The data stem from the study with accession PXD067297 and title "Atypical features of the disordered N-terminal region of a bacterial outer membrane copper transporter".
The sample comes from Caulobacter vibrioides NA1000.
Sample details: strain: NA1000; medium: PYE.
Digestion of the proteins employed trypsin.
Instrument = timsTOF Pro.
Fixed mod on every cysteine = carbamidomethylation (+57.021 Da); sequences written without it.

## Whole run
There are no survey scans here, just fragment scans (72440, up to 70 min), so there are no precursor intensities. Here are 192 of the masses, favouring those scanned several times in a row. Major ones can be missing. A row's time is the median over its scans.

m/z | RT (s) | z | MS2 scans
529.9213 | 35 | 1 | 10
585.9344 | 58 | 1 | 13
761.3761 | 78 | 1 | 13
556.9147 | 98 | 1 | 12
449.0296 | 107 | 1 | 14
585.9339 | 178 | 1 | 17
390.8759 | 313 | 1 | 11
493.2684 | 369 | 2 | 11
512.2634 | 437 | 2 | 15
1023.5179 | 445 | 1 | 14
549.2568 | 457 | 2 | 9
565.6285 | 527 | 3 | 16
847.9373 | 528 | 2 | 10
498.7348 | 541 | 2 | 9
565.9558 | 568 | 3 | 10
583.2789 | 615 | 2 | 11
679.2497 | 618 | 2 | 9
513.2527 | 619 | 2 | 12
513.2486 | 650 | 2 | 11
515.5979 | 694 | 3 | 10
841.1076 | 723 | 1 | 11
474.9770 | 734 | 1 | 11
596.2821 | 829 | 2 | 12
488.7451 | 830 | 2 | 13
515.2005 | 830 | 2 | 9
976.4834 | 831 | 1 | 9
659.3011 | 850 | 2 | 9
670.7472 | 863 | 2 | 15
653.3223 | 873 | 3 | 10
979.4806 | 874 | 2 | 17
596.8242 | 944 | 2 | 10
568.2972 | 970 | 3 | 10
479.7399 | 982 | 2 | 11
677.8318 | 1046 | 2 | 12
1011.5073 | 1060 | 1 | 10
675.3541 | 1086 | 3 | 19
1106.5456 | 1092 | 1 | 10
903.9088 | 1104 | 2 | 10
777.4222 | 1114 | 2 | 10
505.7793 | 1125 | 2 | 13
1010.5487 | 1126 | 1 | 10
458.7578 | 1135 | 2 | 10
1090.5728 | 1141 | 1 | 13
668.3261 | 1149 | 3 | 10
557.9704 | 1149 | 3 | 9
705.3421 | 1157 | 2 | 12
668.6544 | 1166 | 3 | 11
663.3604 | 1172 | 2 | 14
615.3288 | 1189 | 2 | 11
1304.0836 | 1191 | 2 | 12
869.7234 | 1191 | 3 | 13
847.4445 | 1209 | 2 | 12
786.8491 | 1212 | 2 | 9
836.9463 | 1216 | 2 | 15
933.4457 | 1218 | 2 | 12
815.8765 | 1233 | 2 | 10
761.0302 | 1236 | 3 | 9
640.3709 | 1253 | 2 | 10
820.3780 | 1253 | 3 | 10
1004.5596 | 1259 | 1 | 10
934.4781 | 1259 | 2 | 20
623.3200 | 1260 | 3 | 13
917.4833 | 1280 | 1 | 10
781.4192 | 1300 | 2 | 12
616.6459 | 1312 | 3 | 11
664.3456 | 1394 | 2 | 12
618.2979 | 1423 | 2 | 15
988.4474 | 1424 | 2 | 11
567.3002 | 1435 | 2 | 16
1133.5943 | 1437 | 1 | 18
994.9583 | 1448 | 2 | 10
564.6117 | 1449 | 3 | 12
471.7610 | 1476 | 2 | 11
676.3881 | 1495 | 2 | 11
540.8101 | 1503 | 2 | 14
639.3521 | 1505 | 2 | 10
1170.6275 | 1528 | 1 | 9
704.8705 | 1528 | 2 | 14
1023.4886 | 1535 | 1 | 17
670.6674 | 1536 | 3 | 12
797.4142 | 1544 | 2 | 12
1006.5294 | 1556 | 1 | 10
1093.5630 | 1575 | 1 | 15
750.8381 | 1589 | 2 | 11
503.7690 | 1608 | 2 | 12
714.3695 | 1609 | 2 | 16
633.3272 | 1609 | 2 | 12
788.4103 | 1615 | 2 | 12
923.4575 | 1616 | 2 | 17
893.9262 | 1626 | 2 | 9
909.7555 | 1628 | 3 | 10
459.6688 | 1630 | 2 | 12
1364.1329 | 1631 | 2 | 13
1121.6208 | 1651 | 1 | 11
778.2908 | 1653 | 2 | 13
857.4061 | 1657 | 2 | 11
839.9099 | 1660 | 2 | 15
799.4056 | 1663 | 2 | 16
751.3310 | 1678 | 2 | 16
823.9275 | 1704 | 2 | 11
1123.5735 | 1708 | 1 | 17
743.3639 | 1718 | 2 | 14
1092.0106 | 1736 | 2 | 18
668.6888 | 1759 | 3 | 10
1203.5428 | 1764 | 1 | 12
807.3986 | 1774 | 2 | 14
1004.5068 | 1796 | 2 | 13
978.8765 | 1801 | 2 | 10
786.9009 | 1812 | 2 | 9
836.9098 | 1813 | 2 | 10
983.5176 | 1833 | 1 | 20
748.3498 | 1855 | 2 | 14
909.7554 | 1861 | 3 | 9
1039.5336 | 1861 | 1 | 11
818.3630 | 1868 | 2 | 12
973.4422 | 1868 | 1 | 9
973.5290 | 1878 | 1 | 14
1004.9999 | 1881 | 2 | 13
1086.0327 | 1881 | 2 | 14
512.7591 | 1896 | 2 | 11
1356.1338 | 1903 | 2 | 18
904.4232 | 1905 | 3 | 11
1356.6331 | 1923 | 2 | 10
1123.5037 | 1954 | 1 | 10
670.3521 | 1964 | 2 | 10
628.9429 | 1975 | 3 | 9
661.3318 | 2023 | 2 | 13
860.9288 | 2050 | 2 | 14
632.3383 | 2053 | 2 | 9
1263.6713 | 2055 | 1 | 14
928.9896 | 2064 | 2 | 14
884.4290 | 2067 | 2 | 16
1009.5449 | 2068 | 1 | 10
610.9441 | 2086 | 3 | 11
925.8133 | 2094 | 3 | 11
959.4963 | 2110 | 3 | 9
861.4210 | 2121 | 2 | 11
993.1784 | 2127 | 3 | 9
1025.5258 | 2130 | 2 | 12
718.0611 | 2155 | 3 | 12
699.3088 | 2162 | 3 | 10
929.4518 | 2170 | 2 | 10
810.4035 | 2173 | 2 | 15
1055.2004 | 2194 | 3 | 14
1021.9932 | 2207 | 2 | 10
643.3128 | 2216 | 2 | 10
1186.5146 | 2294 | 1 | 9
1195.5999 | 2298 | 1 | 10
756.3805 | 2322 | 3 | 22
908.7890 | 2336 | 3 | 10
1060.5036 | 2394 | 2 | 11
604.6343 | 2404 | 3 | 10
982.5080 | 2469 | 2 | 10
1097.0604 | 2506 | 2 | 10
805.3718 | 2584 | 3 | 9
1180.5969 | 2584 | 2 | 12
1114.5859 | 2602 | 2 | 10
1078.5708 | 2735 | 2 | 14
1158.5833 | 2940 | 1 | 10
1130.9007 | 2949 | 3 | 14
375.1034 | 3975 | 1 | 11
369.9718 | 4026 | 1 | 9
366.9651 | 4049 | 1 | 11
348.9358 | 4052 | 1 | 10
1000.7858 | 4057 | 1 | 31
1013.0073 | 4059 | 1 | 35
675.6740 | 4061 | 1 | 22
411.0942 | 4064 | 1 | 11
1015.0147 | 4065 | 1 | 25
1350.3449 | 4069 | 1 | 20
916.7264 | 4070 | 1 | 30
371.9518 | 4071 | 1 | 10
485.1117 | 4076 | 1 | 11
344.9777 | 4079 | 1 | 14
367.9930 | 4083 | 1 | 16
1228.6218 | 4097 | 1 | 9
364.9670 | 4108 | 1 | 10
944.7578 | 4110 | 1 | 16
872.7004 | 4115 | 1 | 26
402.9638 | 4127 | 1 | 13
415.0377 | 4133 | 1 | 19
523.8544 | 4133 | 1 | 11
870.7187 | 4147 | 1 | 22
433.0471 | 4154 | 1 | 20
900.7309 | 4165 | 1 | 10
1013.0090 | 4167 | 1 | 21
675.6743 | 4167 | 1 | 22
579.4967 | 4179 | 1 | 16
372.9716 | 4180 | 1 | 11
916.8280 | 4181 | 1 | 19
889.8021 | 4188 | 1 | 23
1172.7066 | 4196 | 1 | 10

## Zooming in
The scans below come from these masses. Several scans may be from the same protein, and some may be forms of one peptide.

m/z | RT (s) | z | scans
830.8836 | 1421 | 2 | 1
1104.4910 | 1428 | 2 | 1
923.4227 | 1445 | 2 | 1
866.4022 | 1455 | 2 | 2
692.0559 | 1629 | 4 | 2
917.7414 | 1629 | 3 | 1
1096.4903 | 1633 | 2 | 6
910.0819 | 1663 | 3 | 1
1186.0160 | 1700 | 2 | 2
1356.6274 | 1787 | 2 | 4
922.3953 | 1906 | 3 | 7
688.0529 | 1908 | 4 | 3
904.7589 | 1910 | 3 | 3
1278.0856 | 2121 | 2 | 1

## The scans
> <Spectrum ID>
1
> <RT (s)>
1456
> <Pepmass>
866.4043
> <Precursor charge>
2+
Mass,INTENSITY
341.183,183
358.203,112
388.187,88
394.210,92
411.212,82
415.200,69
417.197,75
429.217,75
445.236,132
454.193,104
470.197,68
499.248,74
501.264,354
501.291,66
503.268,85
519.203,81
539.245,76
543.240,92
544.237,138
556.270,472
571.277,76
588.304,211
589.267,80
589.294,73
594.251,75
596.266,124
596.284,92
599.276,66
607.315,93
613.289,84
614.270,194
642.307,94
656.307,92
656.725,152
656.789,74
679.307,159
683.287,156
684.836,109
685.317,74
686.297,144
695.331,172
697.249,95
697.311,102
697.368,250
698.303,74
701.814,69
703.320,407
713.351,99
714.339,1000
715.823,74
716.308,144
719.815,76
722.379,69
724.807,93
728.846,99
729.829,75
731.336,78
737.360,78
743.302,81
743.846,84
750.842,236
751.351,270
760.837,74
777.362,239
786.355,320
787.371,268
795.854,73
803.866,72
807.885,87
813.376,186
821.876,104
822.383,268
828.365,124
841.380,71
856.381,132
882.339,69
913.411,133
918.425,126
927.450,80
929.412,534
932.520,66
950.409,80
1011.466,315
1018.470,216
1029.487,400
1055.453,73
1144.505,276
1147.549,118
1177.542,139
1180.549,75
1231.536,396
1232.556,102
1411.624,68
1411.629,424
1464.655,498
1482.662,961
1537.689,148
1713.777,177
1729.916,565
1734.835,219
ID: VDVNQGTTDVDSPTAAAA (prob. 0.90)
Protein: TonB-dependent receptor (CCNA_00210, A0A0H3C4Q2)
Fragment annotation: internal PTAA (341.183), internal TTDV (417.197), y6 (501.264), b5-NH3 (539.245), b5 (556.270), y7 (588.304), b6-NH3 (596.266), b6 (613.289), y8-H2O (685.317), b7-NH3 (697.311), y8 (703.320), b7 (714.339), b10-H2O (1011.466), y11 (1018.470), b10 (1029.487), b11 (1144.505), b12 (1231.536), b14-H2O (1411.629), b15-H2O (1482.662)

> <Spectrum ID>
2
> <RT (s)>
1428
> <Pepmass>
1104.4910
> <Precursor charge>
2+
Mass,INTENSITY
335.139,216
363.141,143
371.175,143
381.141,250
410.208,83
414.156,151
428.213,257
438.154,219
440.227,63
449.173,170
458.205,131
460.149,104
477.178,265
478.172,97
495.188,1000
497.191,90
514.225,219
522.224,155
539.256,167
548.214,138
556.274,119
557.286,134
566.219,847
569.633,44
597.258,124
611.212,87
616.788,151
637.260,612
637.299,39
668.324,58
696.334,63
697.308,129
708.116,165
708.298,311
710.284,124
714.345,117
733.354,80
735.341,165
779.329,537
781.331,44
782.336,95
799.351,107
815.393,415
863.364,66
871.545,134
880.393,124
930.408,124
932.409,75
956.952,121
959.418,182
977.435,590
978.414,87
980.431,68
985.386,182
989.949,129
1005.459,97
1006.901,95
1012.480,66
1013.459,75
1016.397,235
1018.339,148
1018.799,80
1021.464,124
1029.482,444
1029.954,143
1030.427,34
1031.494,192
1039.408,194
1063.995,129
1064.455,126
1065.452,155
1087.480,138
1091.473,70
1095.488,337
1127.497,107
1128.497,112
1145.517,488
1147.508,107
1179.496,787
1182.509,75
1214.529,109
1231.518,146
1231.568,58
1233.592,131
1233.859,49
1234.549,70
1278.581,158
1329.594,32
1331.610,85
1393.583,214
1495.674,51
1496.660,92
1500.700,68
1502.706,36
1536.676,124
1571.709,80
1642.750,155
Relative to scan 1, the neutral mass is about 476.17 Da heavier. The peaks in common include that scan's b5, b7 and b10. Shifted by that mass: that scan's y6 to 977.435 (y11 here), y7 to 1064.455 (y12 here), y8 to 1179.496 (y13 here).
ID: VDVNQGTTDVDSPTAAAAGGTM(ox)N (prob. 0.99)
Protein: TonB-dependent receptor (CCNA_00210, A0A0H3C4Q2)
Fragment annotation: y3 (381.141), b4-H2O (410.208), b4 (428.213), y5-H2O (477.178), y5 (495.188), b5-NH3 (539.256), y6-H2O (548.214), b5 (556.274), y6 (566.219), y7 (637.260), b7-H2O (696.334), b7-NH3 (697.308), y8 (708.298), b7 (714.345), y9 (779.329), b8 (815.393), y10-NH3 (863.364), y10 (880.393), b9 (930.408), y11-H2O (959.418), y11 (977.435), b10 (1029.482), y12 (1064.455), y12+i (1065.452), prec-H2O^2 (1095.488), b11-NH3 (1127.497), b11-NH3+i (1128.497), y13 (1179.496), b12-NH3 (1214.529), y14 (1278.581), y15-CH4SO (1329.594), y15 (1393.583), b15 (1500.700), b16 (1571.709), b17 (1642.750)

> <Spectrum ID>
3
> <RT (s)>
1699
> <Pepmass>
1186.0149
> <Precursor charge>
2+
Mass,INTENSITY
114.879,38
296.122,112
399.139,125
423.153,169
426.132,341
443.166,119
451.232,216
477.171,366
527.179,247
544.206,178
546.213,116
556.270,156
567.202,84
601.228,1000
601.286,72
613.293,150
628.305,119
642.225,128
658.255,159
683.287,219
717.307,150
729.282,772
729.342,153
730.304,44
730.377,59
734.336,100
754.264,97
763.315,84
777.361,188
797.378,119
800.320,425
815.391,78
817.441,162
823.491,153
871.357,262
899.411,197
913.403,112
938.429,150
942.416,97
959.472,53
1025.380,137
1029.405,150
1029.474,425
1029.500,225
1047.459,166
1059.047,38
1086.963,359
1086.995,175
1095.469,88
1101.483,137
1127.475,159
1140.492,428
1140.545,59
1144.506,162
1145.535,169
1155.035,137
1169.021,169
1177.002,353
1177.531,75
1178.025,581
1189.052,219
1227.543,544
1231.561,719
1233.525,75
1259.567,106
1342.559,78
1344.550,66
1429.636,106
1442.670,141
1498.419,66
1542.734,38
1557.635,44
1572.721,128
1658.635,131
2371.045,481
Relative to scan 2, this peptide measures about 163.05 Da heavier. The peaks in common include that scan's b5, b8 and b10. Shifted by that mass: scan 2's y6 to 729.282 (y7 here), y7 to 800.320 (y8 here), y8 to 871.357 (y9 here), y11 to 1140.492 (y12 here), y13 to 1342.559 (y14 here).
ID: VDVNQGTTDVDSPTAAAAGGTM(ox)NY (prob. 0.99)
Protein: TonB-dependent receptor (CCNA_00210, A0A0H3C4Q2)
Fragment annotation: y2 (296.122), y3-NH3 (426.132), y3 (443.166), y4-NH3 (527.179), y4 (544.206), b5 (556.270), y5 (601.228), b6 (613.293), y6 (658.255), y7 (729.282), b8-H2O (797.378), y8 (800.320), b8 (815.391), y9 (871.357), b9-NH3 (913.403), y10 (942.416), b10 (1029.474), b11-NH3 (1127.475), y12 (1140.492), b11 (1144.506), prec-H2O^2 (1177.002), prec-NH3^2 (1177.531), y13 (1227.543), b12 (1231.561), y14 (1342.559), b14 (1429.636)

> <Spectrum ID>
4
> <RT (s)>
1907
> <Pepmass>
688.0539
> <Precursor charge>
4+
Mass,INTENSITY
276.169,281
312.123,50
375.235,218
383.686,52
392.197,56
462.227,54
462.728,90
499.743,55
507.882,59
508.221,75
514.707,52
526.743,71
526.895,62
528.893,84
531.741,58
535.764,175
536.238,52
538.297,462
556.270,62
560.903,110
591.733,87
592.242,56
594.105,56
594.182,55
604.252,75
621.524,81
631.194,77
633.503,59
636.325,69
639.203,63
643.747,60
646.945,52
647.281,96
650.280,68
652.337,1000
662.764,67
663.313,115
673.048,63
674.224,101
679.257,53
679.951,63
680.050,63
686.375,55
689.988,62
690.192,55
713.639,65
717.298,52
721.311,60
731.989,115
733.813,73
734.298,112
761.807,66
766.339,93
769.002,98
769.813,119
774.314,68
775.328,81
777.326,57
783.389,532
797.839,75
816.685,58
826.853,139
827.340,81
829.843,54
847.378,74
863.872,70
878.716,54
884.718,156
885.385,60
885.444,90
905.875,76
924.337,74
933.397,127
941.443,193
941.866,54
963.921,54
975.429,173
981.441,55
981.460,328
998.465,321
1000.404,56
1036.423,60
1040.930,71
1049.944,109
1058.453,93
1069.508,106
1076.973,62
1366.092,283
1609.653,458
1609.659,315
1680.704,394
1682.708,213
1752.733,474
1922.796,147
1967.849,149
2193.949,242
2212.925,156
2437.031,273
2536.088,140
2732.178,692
ID: VDVNQGTTDVDSPTAAAAGGTMNYVTR with a calcium ion in place of two protons (+37.947 Da); the site is not settled (prob. 0.40)
Protein: TonB-dependent receptor (CCNA_00210, A0A0H3C4Q2), if the peptide is right
Fragment annotation: y2 (276.169), y3 (375.235), y6-NH3^2 (383.686), y6^2 (392.197), y8-H2O^2 (462.227), y9^2 (499.743), internal MNYV (508.221), y10-NH3^2 (526.743), y4 (538.297), b5 (556.270), y5 (652.337), y6 (783.389), y8 (941.443), y9-NH3 (981.441), y9 (998.465), y10 (1069.508), b16 (1609.659), b17 (1680.704), y22 (2193.949)

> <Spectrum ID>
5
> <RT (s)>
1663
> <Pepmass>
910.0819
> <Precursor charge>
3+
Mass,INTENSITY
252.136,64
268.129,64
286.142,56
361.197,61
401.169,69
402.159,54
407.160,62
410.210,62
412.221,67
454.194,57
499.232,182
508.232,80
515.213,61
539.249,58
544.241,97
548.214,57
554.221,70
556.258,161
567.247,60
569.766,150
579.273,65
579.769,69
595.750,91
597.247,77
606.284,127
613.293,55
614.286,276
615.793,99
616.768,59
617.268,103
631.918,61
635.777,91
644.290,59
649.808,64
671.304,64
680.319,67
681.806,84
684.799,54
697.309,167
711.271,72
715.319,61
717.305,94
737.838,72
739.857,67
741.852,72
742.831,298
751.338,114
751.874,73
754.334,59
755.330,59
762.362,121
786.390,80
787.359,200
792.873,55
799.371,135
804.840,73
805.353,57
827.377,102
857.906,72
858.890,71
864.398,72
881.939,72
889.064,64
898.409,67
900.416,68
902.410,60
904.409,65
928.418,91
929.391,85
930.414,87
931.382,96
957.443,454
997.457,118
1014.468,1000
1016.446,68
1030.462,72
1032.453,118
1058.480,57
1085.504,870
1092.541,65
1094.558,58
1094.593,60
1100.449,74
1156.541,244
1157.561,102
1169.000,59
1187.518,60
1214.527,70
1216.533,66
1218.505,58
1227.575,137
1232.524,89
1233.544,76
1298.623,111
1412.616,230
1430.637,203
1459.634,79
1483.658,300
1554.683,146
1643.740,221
ID: VDVN(deam)QGTTDVDSPTAAAAGGTM(ox)NYVTR (prob. 0.60); or VDVNQ(deam)GTTDVDSPTAAAAGGTM(ox)NYVTR (prob. 0.30)
Protein: TonB-dependent receptor (CCNA_00210, A0A0H3C4Q2)
Fragment annotation for the first candidate: internal N(deam)QGT (402.159), internal PTAAA (412.221), y9-NH3^2 (499.232), b5-H2O (539.249), y11-H2O^2 (569.766), b6-NH3 (597.247), b6 (614.286), y13^2 (649.808), b7-H2O (697.309), b7 (715.319), y15-H2O^2 (739.857), y6 (799.371), y7 (900.416), prec-NH3^3 (904.409), b9 (931.382), y8 (957.443), y9-NH3 (997.457), y9 (1014.468), b10 (1030.462), y10 (1085.504), y11-CH4SO (1092.541), y11 (1156.541), b12-H2O (1214.527), y12 (1227.575), b12 (1232.524), y13 (1298.623), b14-H2O (1412.616), b14 (1430.637), b15-H2O (1483.658), b16-H2O (1554.683), b17 (1643.740)

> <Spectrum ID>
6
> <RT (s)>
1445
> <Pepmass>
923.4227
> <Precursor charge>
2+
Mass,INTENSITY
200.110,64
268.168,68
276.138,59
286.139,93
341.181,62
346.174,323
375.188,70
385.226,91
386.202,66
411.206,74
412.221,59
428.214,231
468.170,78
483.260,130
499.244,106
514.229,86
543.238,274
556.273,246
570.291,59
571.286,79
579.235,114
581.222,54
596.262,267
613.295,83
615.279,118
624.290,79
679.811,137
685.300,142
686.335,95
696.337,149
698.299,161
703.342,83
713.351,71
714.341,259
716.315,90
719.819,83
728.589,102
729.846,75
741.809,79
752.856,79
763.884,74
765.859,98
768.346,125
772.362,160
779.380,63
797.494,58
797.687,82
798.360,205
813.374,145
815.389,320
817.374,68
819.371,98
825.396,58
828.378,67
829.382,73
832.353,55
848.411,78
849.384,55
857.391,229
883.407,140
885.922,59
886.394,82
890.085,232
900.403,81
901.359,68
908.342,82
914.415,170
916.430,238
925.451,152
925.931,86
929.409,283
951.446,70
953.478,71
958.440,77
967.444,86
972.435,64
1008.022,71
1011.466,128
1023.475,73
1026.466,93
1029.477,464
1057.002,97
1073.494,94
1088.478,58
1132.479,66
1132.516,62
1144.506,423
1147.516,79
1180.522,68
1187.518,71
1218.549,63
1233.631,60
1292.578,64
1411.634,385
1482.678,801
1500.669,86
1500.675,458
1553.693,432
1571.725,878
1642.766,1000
Against scan 1, this peptide measures about 114.04 Da heavier. The peaks in common include scan 1's b5, b6, b7, b10 and b11. Moved by the same mass: scan 1's y8 to 817.374 (y10 here), y11 to 1132.516 (y13 here).
ID: VDVNQGTTDVDSPTAAAAGG (prob. 0.98)
Protein: TonB-dependent receptor (CCNA_00210, A0A0H3C4Q2)
Fragment annotation: internal SPT (286.139), internal PTAA (341.181), y5 (346.174), internal PTAAA (412.221), b4 (428.214), internal PTAAAA (483.260), b5 (556.273), b6-NH3 (596.262), b6 (613.295), b7-H2O (696.337), b7 (714.341), b8-NH3 (798.360), b8 (815.389), y10 (817.374), prec-H2O^2 (914.415), y11 (916.430), b10-H2O (1011.466), b10 (1029.477), y13 (1132.516), b11 (1144.506), b14-H2O (1411.634), b15-H2O (1482.678), b15 (1500.675), b16-H2O (1553.693), b16 (1571.725), b17 (1642.766)

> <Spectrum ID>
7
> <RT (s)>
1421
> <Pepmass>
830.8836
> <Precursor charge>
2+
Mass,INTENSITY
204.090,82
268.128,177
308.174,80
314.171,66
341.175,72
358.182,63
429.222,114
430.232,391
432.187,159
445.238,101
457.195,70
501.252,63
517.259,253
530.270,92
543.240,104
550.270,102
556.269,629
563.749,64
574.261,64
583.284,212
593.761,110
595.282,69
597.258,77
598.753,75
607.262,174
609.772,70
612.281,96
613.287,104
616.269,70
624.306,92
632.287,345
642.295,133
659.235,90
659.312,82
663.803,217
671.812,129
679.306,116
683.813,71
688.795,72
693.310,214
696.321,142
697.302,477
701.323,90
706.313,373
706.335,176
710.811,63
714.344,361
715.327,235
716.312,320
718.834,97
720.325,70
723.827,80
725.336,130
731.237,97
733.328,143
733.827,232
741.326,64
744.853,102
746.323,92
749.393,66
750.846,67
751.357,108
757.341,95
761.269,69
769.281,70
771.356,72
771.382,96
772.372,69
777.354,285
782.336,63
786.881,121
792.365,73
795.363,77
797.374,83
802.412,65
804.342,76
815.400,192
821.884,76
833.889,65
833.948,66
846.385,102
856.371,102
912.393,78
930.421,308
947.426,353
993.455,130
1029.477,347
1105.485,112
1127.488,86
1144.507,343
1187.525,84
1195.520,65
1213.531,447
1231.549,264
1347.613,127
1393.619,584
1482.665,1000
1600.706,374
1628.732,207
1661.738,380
Compared with scan 1, this peptide measures about 71.04 Da lighter. Recurring here: scan 1's b5, b6, b7, b10, b11 and b12. Moved by the same mass: that scan's y6 to 430.232 (y5 here), y7 to 517.259 (y6 here), y8 to 632.287 (y7 here), y11 to 947.426 (y10 here).
ID: VDVNQGTTDVDSPTAAA (prob. 0.99)
Protein: TonB-dependent receptor (CCNA_00210, A0A0H3C4Q2)
Fragment annotation: b3 (314.171), y5 (430.232), y6 (517.259), b5 (556.269), b6-H2O (595.282), b6 (613.287), y7 (632.287), b7-H2O (696.321), b7-NH3 (697.302), b7 (714.344), b8-H2O (797.374), b8 (815.400), prec-H2O^2 (821.884), y9 (846.385), b9-H2O (912.393), b9 (930.421), y10 (947.426), b10 (1029.477), y12 (1105.485), b11-NH3 (1127.488), b11 (1144.507), b12-H2O (1213.531), b12 (1231.549), y14 (1347.613), b15-H2O (1482.665)

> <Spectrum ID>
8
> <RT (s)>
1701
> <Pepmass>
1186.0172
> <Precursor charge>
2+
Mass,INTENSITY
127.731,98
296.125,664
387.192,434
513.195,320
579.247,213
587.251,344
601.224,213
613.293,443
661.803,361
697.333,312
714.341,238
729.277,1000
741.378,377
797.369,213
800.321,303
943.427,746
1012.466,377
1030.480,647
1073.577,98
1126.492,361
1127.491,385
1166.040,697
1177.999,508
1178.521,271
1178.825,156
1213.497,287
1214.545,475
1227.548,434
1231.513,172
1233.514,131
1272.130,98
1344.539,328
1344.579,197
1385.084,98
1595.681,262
The same precursor as scan 3 and at about the same time. Recurring here: that scan's b6, y2, y5, y7, y8 and y13.
ID: VDVNQGTTDVDSPTAAAAGGTM(ox)NY (prob. 0.90)
Protein: TonB-dependent receptor (CCNA_00210, A0A0H3C4Q2)
Fragment annotation: y2 (296.125), y5 (601.224), b6 (613.293), b7 (714.341), y7 (729.277), b8-H2O (797.369), y8 (800.321), b10-NH3 (1012.466), b11-H2O (1126.492), b11-NH3 (1127.491), y13 (1227.548)

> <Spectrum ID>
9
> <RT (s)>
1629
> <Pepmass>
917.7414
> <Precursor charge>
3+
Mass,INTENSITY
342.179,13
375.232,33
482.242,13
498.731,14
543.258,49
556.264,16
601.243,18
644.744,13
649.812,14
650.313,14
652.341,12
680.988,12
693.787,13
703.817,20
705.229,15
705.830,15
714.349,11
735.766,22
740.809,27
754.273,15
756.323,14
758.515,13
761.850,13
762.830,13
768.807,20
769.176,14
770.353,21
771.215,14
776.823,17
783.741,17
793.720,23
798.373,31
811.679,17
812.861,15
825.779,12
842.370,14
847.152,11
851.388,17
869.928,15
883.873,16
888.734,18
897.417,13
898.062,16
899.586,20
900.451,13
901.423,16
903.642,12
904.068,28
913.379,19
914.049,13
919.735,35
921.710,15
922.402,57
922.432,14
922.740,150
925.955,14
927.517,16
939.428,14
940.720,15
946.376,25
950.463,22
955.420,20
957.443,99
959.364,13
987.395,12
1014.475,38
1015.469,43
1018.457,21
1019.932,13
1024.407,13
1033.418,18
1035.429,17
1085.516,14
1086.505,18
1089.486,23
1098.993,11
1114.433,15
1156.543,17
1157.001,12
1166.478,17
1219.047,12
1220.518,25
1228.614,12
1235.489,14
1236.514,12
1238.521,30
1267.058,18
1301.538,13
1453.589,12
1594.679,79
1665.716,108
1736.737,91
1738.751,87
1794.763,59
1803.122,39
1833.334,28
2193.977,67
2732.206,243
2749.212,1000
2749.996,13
ID: VDVNQGTTDVDSPTAAAAGGTM(ox)NYVTR, carrying an aluminium ion in place of three protons (+23.958 Da) at an undetermined site (prob. 0.40)
Protein: TonB-dependent receptor (CCNA_00210, A0A0H3C4Q2), if the peptide is right
Fragment annotation: y3 (375.232), y9-H2O^2 (498.731), y10^2 (543.258), b5 (556.264), y13^2 (649.812), y13^2+i (650.313), y5 (652.341), b7 (714.349), b8-NH3 (798.373), y8-H2O (939.428), y9-CH4SO (950.463), y8 (957.443), y9 (1014.475), b10-H2O (1035.429), y10 (1085.516), y22-H2O^2 (1089.486), y11 (1156.543), b14 (1453.589), b19 (1794.763)

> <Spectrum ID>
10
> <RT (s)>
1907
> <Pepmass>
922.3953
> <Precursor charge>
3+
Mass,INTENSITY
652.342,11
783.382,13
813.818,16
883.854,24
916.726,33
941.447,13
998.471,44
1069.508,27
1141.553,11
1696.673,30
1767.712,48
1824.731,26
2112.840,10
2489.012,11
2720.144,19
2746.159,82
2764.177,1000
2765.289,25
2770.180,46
ID: VDVNQGTTDVDSP(ox)TAAAAGGTMNYVTR with a calcium ion in place of two protons (+37.947 Da) (unlocalised) (prob. 0.40)
Protein: TonB-dependent receptor (CCNA_00210, A0A0H3C4Q2), if the peptide is right
Fragment annotation: y5 (652.342), y6 (783.382), prec-NH3^3 (916.726), y8 (941.447), y9 (998.471), y10 (1069.508), b17 (1696.673), b18 (1767.712), b19 (1824.731)

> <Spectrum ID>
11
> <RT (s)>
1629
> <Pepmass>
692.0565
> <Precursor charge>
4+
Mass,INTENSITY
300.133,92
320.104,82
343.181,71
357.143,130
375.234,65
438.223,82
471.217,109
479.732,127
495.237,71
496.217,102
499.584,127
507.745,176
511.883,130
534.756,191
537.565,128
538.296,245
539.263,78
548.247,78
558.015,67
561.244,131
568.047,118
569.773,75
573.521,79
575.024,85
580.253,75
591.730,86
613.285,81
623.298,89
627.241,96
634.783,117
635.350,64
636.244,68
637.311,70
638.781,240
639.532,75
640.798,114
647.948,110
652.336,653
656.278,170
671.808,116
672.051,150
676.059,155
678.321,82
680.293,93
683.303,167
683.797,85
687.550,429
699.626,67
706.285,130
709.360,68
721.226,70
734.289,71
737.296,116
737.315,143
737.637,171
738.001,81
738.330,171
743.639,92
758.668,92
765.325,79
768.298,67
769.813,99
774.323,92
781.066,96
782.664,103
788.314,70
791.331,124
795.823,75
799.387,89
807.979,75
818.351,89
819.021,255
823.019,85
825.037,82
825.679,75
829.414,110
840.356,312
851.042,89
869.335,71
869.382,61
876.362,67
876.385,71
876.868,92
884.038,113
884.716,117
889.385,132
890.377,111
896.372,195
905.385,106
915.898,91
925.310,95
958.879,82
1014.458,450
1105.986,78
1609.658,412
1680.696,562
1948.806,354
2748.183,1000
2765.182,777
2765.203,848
ID: VDVNQGTTDVDSPTAAAAGGTM(ox)NYVTR plus a potassium ion in place of a proton (+37.956 Da), site not determined (prob. 0.40)
Protein: TonB-dependent receptor (CCNA_00210, A0A0H3C4Q2), if the peptide is right
Fragment annotation: y3 (375.234), y9^2 (507.745), y4 (538.296), y11-H2O^2 (569.773), b6 (613.285), y13-H2O^2 (640.798), y5 (652.336), prec-H2O^4 (687.550), y6 (799.387), y9 (1014.458), b16 (1609.658), b17 (1680.696), b21-H2O (1948.806), prec (2765.182)

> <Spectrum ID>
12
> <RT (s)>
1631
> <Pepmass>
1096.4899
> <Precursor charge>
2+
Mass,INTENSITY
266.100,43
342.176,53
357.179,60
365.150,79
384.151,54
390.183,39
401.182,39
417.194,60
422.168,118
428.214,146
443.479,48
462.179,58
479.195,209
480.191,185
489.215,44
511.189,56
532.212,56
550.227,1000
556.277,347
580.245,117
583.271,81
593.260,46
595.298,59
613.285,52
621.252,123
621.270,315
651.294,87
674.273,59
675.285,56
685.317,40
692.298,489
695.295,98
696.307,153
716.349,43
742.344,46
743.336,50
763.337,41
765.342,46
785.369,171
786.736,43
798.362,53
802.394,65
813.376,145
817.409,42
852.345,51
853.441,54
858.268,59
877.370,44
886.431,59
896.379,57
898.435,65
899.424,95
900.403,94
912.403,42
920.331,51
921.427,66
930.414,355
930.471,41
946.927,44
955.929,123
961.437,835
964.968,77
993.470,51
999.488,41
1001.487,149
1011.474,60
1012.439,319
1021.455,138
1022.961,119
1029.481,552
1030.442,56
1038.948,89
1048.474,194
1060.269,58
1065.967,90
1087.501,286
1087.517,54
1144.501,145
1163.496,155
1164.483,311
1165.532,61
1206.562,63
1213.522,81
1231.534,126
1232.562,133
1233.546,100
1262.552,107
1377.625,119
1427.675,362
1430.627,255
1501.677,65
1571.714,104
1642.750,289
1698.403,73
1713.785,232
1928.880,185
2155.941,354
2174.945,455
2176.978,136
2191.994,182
Compared with scan 2, the neutral mass is about 16.00 Da lighter. Shared peaks include scan 2's b4, b5, b9, b10, b16 and b17. Shifted by that mass: that scan's y5 to 479.195, y6 to 550.227, y7 to 621.270, y8 to 692.298, y9 to 763.337.
ID: VDVNQGTTDVDSPTAAAAGGTMN (prob. 0.99)
Protein: TonB-dependent receptor (CCNA_00210, A0A0H3C4Q2)
Fragment annotation: internal VNQ (342.176), internal SPTA (357.179), y3 (365.150), internal TTDV (417.194), y4 (422.168), b4 (428.214), y5 (479.195), y6-H2O (532.212), y6 (550.227), b5 (556.277), b6 (613.285), y7 (621.270), y8-NH3 (675.285), y8 (692.298), y9 (763.337), b8-NH3 (798.362), b9-H2O (912.403), b9 (930.414), y11 (961.437), a10 (1001.487), b10-H2O (1011.474), b10-NH3 (1012.439), b10 (1029.481), y12-H2O (1030.442), y12 (1048.474), prec-H2O^2 (1087.501), b11 (1144.501), y13 (1163.496), b12-H2O (1213.522), b12 (1231.534), y14 (1262.552), b16 (1571.714), b17 (1642.750), b18 (1713.785), b21 (1928.880)

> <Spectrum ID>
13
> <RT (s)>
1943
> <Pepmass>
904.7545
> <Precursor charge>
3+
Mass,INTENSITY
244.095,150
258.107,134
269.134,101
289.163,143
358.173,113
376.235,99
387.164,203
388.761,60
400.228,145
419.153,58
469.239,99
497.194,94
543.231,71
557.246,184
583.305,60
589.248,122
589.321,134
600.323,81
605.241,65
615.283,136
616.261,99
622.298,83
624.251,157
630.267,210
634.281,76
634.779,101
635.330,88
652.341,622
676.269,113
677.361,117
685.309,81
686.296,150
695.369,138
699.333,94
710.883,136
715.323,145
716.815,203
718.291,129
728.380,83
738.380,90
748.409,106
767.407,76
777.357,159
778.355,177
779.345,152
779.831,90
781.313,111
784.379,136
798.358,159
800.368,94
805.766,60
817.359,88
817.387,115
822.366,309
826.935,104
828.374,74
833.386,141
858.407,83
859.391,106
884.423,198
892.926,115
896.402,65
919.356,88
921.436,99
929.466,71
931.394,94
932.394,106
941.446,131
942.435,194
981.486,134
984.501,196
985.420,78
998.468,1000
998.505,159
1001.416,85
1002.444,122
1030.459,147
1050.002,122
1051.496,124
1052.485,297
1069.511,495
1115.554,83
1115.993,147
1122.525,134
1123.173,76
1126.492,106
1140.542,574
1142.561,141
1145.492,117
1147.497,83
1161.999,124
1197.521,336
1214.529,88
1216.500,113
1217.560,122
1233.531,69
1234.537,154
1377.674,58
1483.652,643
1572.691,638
ID: VDVNQ(deam)GTTDVDSPTAAAAGGTMNYVTR (prob. 0.55); or VDVN(deam)QGTTDVDSPTAAAAGGTMNYVTR (prob. 0.35)
Protein: TonB-dependent receptor (CCNA_00210, A0A0H3C4Q2)
Fragment annotation for the first candidate: b5 (557.246), y5 (652.341), b7 (715.323), y16^2 (784.379), b8-H2O (798.358), y17-NH3^2 (833.386), y7 (884.423), b9 (931.394), b9+i (932.394), y8 (941.446), y9 (998.468), b10 (1030.459), y21^2 (1050.002), y10-H2O (1051.496), y10-NH3 (1052.485), y10 (1069.511), y11-H2O (1122.525), y11 (1140.542), b11 (1145.492), b12-H2O (1214.529), b15-H2O (1483.652), b16 (1572.691)

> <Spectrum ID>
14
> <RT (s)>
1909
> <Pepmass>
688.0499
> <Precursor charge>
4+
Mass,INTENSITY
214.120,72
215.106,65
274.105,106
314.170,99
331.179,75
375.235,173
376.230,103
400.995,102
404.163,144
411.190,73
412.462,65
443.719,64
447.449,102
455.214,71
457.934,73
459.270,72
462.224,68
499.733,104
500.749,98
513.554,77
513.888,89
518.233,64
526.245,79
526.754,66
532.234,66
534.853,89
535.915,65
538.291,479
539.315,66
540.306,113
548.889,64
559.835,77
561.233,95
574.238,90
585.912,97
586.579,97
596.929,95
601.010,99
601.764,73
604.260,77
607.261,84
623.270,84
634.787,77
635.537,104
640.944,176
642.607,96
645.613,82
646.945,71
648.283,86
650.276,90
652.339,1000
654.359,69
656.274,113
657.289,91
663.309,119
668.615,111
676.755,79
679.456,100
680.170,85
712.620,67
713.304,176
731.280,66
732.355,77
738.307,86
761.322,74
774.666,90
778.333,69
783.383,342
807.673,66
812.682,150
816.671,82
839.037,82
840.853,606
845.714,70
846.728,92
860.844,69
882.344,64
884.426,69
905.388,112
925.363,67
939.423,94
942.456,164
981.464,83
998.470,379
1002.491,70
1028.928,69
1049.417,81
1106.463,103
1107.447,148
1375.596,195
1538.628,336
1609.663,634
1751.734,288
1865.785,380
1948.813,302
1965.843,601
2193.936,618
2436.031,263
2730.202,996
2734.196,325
ID: VDVNQGTTDVDSPTAAAAGGTMNYVTR + a calcium ion in place of two protons (+37.947 Da) (site open) (prob. 0.40)
Protein: TonB-dependent receptor (CCNA_00210, A0A0H3C4Q2), if the peptide is right
Fragment annotation: b3 (314.170), y3 (375.235), b4-NH3 (411.190), y8-H2O^2 (462.224), y5 (652.339), y15-NH3^2 (732.355), y6 (783.383), y7 (884.426), y9 (998.470), b10-H2O (1049.417), b15 (1538.628), b16 (1609.663), b18 (1751.734), b20 (1865.785), b21-H2O (1948.813), y22 (2193.936), y24 (2436.031)

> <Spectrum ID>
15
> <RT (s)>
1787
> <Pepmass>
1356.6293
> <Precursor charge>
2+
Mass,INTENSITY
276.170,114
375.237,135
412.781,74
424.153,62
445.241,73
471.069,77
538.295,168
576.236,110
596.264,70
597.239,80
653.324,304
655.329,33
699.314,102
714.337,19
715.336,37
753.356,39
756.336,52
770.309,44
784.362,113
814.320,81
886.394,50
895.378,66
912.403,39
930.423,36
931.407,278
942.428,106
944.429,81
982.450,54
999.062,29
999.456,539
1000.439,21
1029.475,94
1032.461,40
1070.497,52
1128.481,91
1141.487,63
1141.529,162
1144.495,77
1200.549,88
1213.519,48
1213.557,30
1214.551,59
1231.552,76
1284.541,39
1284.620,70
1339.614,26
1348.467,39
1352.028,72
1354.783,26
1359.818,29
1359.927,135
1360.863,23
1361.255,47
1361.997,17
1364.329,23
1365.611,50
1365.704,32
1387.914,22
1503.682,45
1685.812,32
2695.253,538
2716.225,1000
Compared with scan 12, this peptide measures about 520.28 Da heavier. Shared peaks include that scan's b9, b10, b11 and b12. Shifted by that mass: that scan's y4 to 942.428 (y8 here), y5 to 999.456 (y9 here), y6 to 1070.497 (y10 here), y7 to 1141.529 (y11 here).
ID: VDVNQGTTDVDSPTAAAAGGTMN(deam)YVTR (prob. 0.99)
Protein: TonB-dependent receptor (CCNA_00210, A0A0H3C4Q2)
Fragment annotation: y2 (276.170), y3 (375.237), y4 (538.295), b6-NH3 (596.264), y5 (653.324), b7 (714.337), y6 (784.362), b9-H2O (912.403), b9 (930.423), y8 (942.428), y9 (999.456), b10 (1029.475), y10 (1070.497), y11 (1141.529), b11 (1144.495), b12-H2O (1213.519), b12 (1231.552)

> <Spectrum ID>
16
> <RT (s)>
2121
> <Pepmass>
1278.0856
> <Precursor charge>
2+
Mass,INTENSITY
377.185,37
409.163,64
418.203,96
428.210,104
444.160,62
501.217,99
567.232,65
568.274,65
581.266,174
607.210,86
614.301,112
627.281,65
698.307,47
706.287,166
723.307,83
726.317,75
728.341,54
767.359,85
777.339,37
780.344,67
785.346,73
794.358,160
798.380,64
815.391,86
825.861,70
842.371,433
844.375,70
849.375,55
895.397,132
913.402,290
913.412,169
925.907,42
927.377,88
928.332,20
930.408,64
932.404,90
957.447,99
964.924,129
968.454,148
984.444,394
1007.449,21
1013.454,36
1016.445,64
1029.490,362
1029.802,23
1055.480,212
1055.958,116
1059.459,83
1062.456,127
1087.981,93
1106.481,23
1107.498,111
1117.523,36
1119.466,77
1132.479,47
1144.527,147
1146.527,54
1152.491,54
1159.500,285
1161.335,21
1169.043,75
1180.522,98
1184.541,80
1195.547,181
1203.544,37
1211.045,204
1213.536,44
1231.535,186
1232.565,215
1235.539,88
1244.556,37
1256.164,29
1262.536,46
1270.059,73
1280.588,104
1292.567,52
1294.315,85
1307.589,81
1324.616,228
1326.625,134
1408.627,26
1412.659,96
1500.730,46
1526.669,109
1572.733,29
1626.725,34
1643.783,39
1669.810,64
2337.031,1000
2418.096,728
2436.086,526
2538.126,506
Compared with scan 12, this peptide measures about 363.19 Da heavier. Recurring here: that scan's b4, b9, b10 and b12. Moved by the same mass: scan 12's y3 to 728.341 (y6 here), y4 to 785.346 (y7 here), y5 to 842.371 (y8 here), y6 to 913.412 (y9 here), y7 to 984.444 (y10 here).
ID: VDVNQGTTDVDSPTAAAAGGTMNYVT (prob. 0.99)
Protein: TonB-dependent receptor (CCNA_00210, A0A0H3C4Q2)
Fragment annotation: internal NYV (377.185), b4 (428.210), y5 (627.281), y6 (728.341), y7 (785.346), b8 (815.391), y8 (842.371), y9-H2O (895.397), b9-NH3 (913.402), y9 (913.412), b9 (930.408), y10 (984.444), b10 (1029.490), y11 (1055.480), b11 (1144.527), a12 (1203.544), b12-H2O (1213.536), b12 (1231.535), y14-NH3 (1307.589), y14 (1324.616), y16 (1526.669), b24 (2337.031), b25-H2O (2418.096), b25 (2436.086)

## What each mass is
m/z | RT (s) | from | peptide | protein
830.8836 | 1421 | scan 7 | VDVNQGTTDVDSPTAAA | TonB-dependent receptor (A0A0H3C4Q2)
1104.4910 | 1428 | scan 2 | VDVNQGTTDVDSPTAAAAGGTM(ox)N | TonB-dependent receptor (A0A0H3C4Q2)
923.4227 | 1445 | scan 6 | VDVNQGTTDVDSPTAAAAGG | TonB-dependent receptor (A0A0H3C4Q2)
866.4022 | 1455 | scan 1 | VDVNQGTTDVDSPTAAAA | TonB-dependent receptor (A0A0H3C4Q2)
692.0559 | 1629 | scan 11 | VDVNQGTTDVDSPTAAAAGGTM(ox)NYVTR with a potassium ion in place of a proton (+37.956 Da) (unlocalised) (only a guess) | TonB-dependent receptor (A0A0H3C4Q2), if the peptide is right
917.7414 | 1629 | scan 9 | VDVNQGTTDVDSPTAAAAGGTM(ox)NYVTR plus an aluminium ion in place of three protons (+23.958 Da), site not determined (only a guess) | TonB-dependent receptor (A0A0H3C4Q2), if the peptide is right
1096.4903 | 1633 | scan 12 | VDVNQGTTDVDSPTAAAAGGTMN | TonB-dependent receptor (A0A0H3C4Q2)
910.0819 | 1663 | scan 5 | VDVN(deam)QGTTDVDSPTAAAAGGTM(ox)NYVTR (site uncertain) | TonB-dependent receptor (A0A0H3C4Q2)
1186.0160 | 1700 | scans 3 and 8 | VDVNQGTTDVDSPTAAAAGGTM(ox)NY | TonB-dependent receptor (A0A0H3C4Q2)
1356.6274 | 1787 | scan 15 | VDVNQGTTDVDSPTAAAAGGTMN(deam)YVTR | TonB-dependent receptor (A0A0H3C4Q2)
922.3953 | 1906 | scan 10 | VDVNQGTTDVDSP(ox)TAAAAGGTMNYVTR and a calcium ion in place of two protons (+37.947 Da), position not fixed by the fragments (only a guess) | TonB-dependent receptor (A0A0H3C4Q2), if the peptide is right
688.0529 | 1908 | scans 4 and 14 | VDVNQGTTDVDSPTAAAAGGTMNYVTR with a calcium ion in place of two protons (+37.947 Da) (unlocalised) (only a guess) | TonB-dependent receptor (A0A0H3C4Q2), if the peptide is right
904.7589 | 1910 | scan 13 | VDVNQ(deam)GTTDVDSPTAAAAGGTMNYVTR (site uncertain) | TonB-dependent receptor (A0A0H3C4Q2)
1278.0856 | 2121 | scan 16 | VDVNQGTTDVDSPTAAAAGGTMNYVT | TonB-dependent receptor (A0A0H3C4Q2)

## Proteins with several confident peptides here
- Scans 1, 2, 3, 5, 6, 7, 8, 12, 13, 15 and 16: 7 peptides of TonB-dependent receptor (CCNA_00210, A0A0H3C4Q2). These scans cover residues 142-168 of its 803 residues. Scans 4, 9, 10, 11 and 14 may belong here too.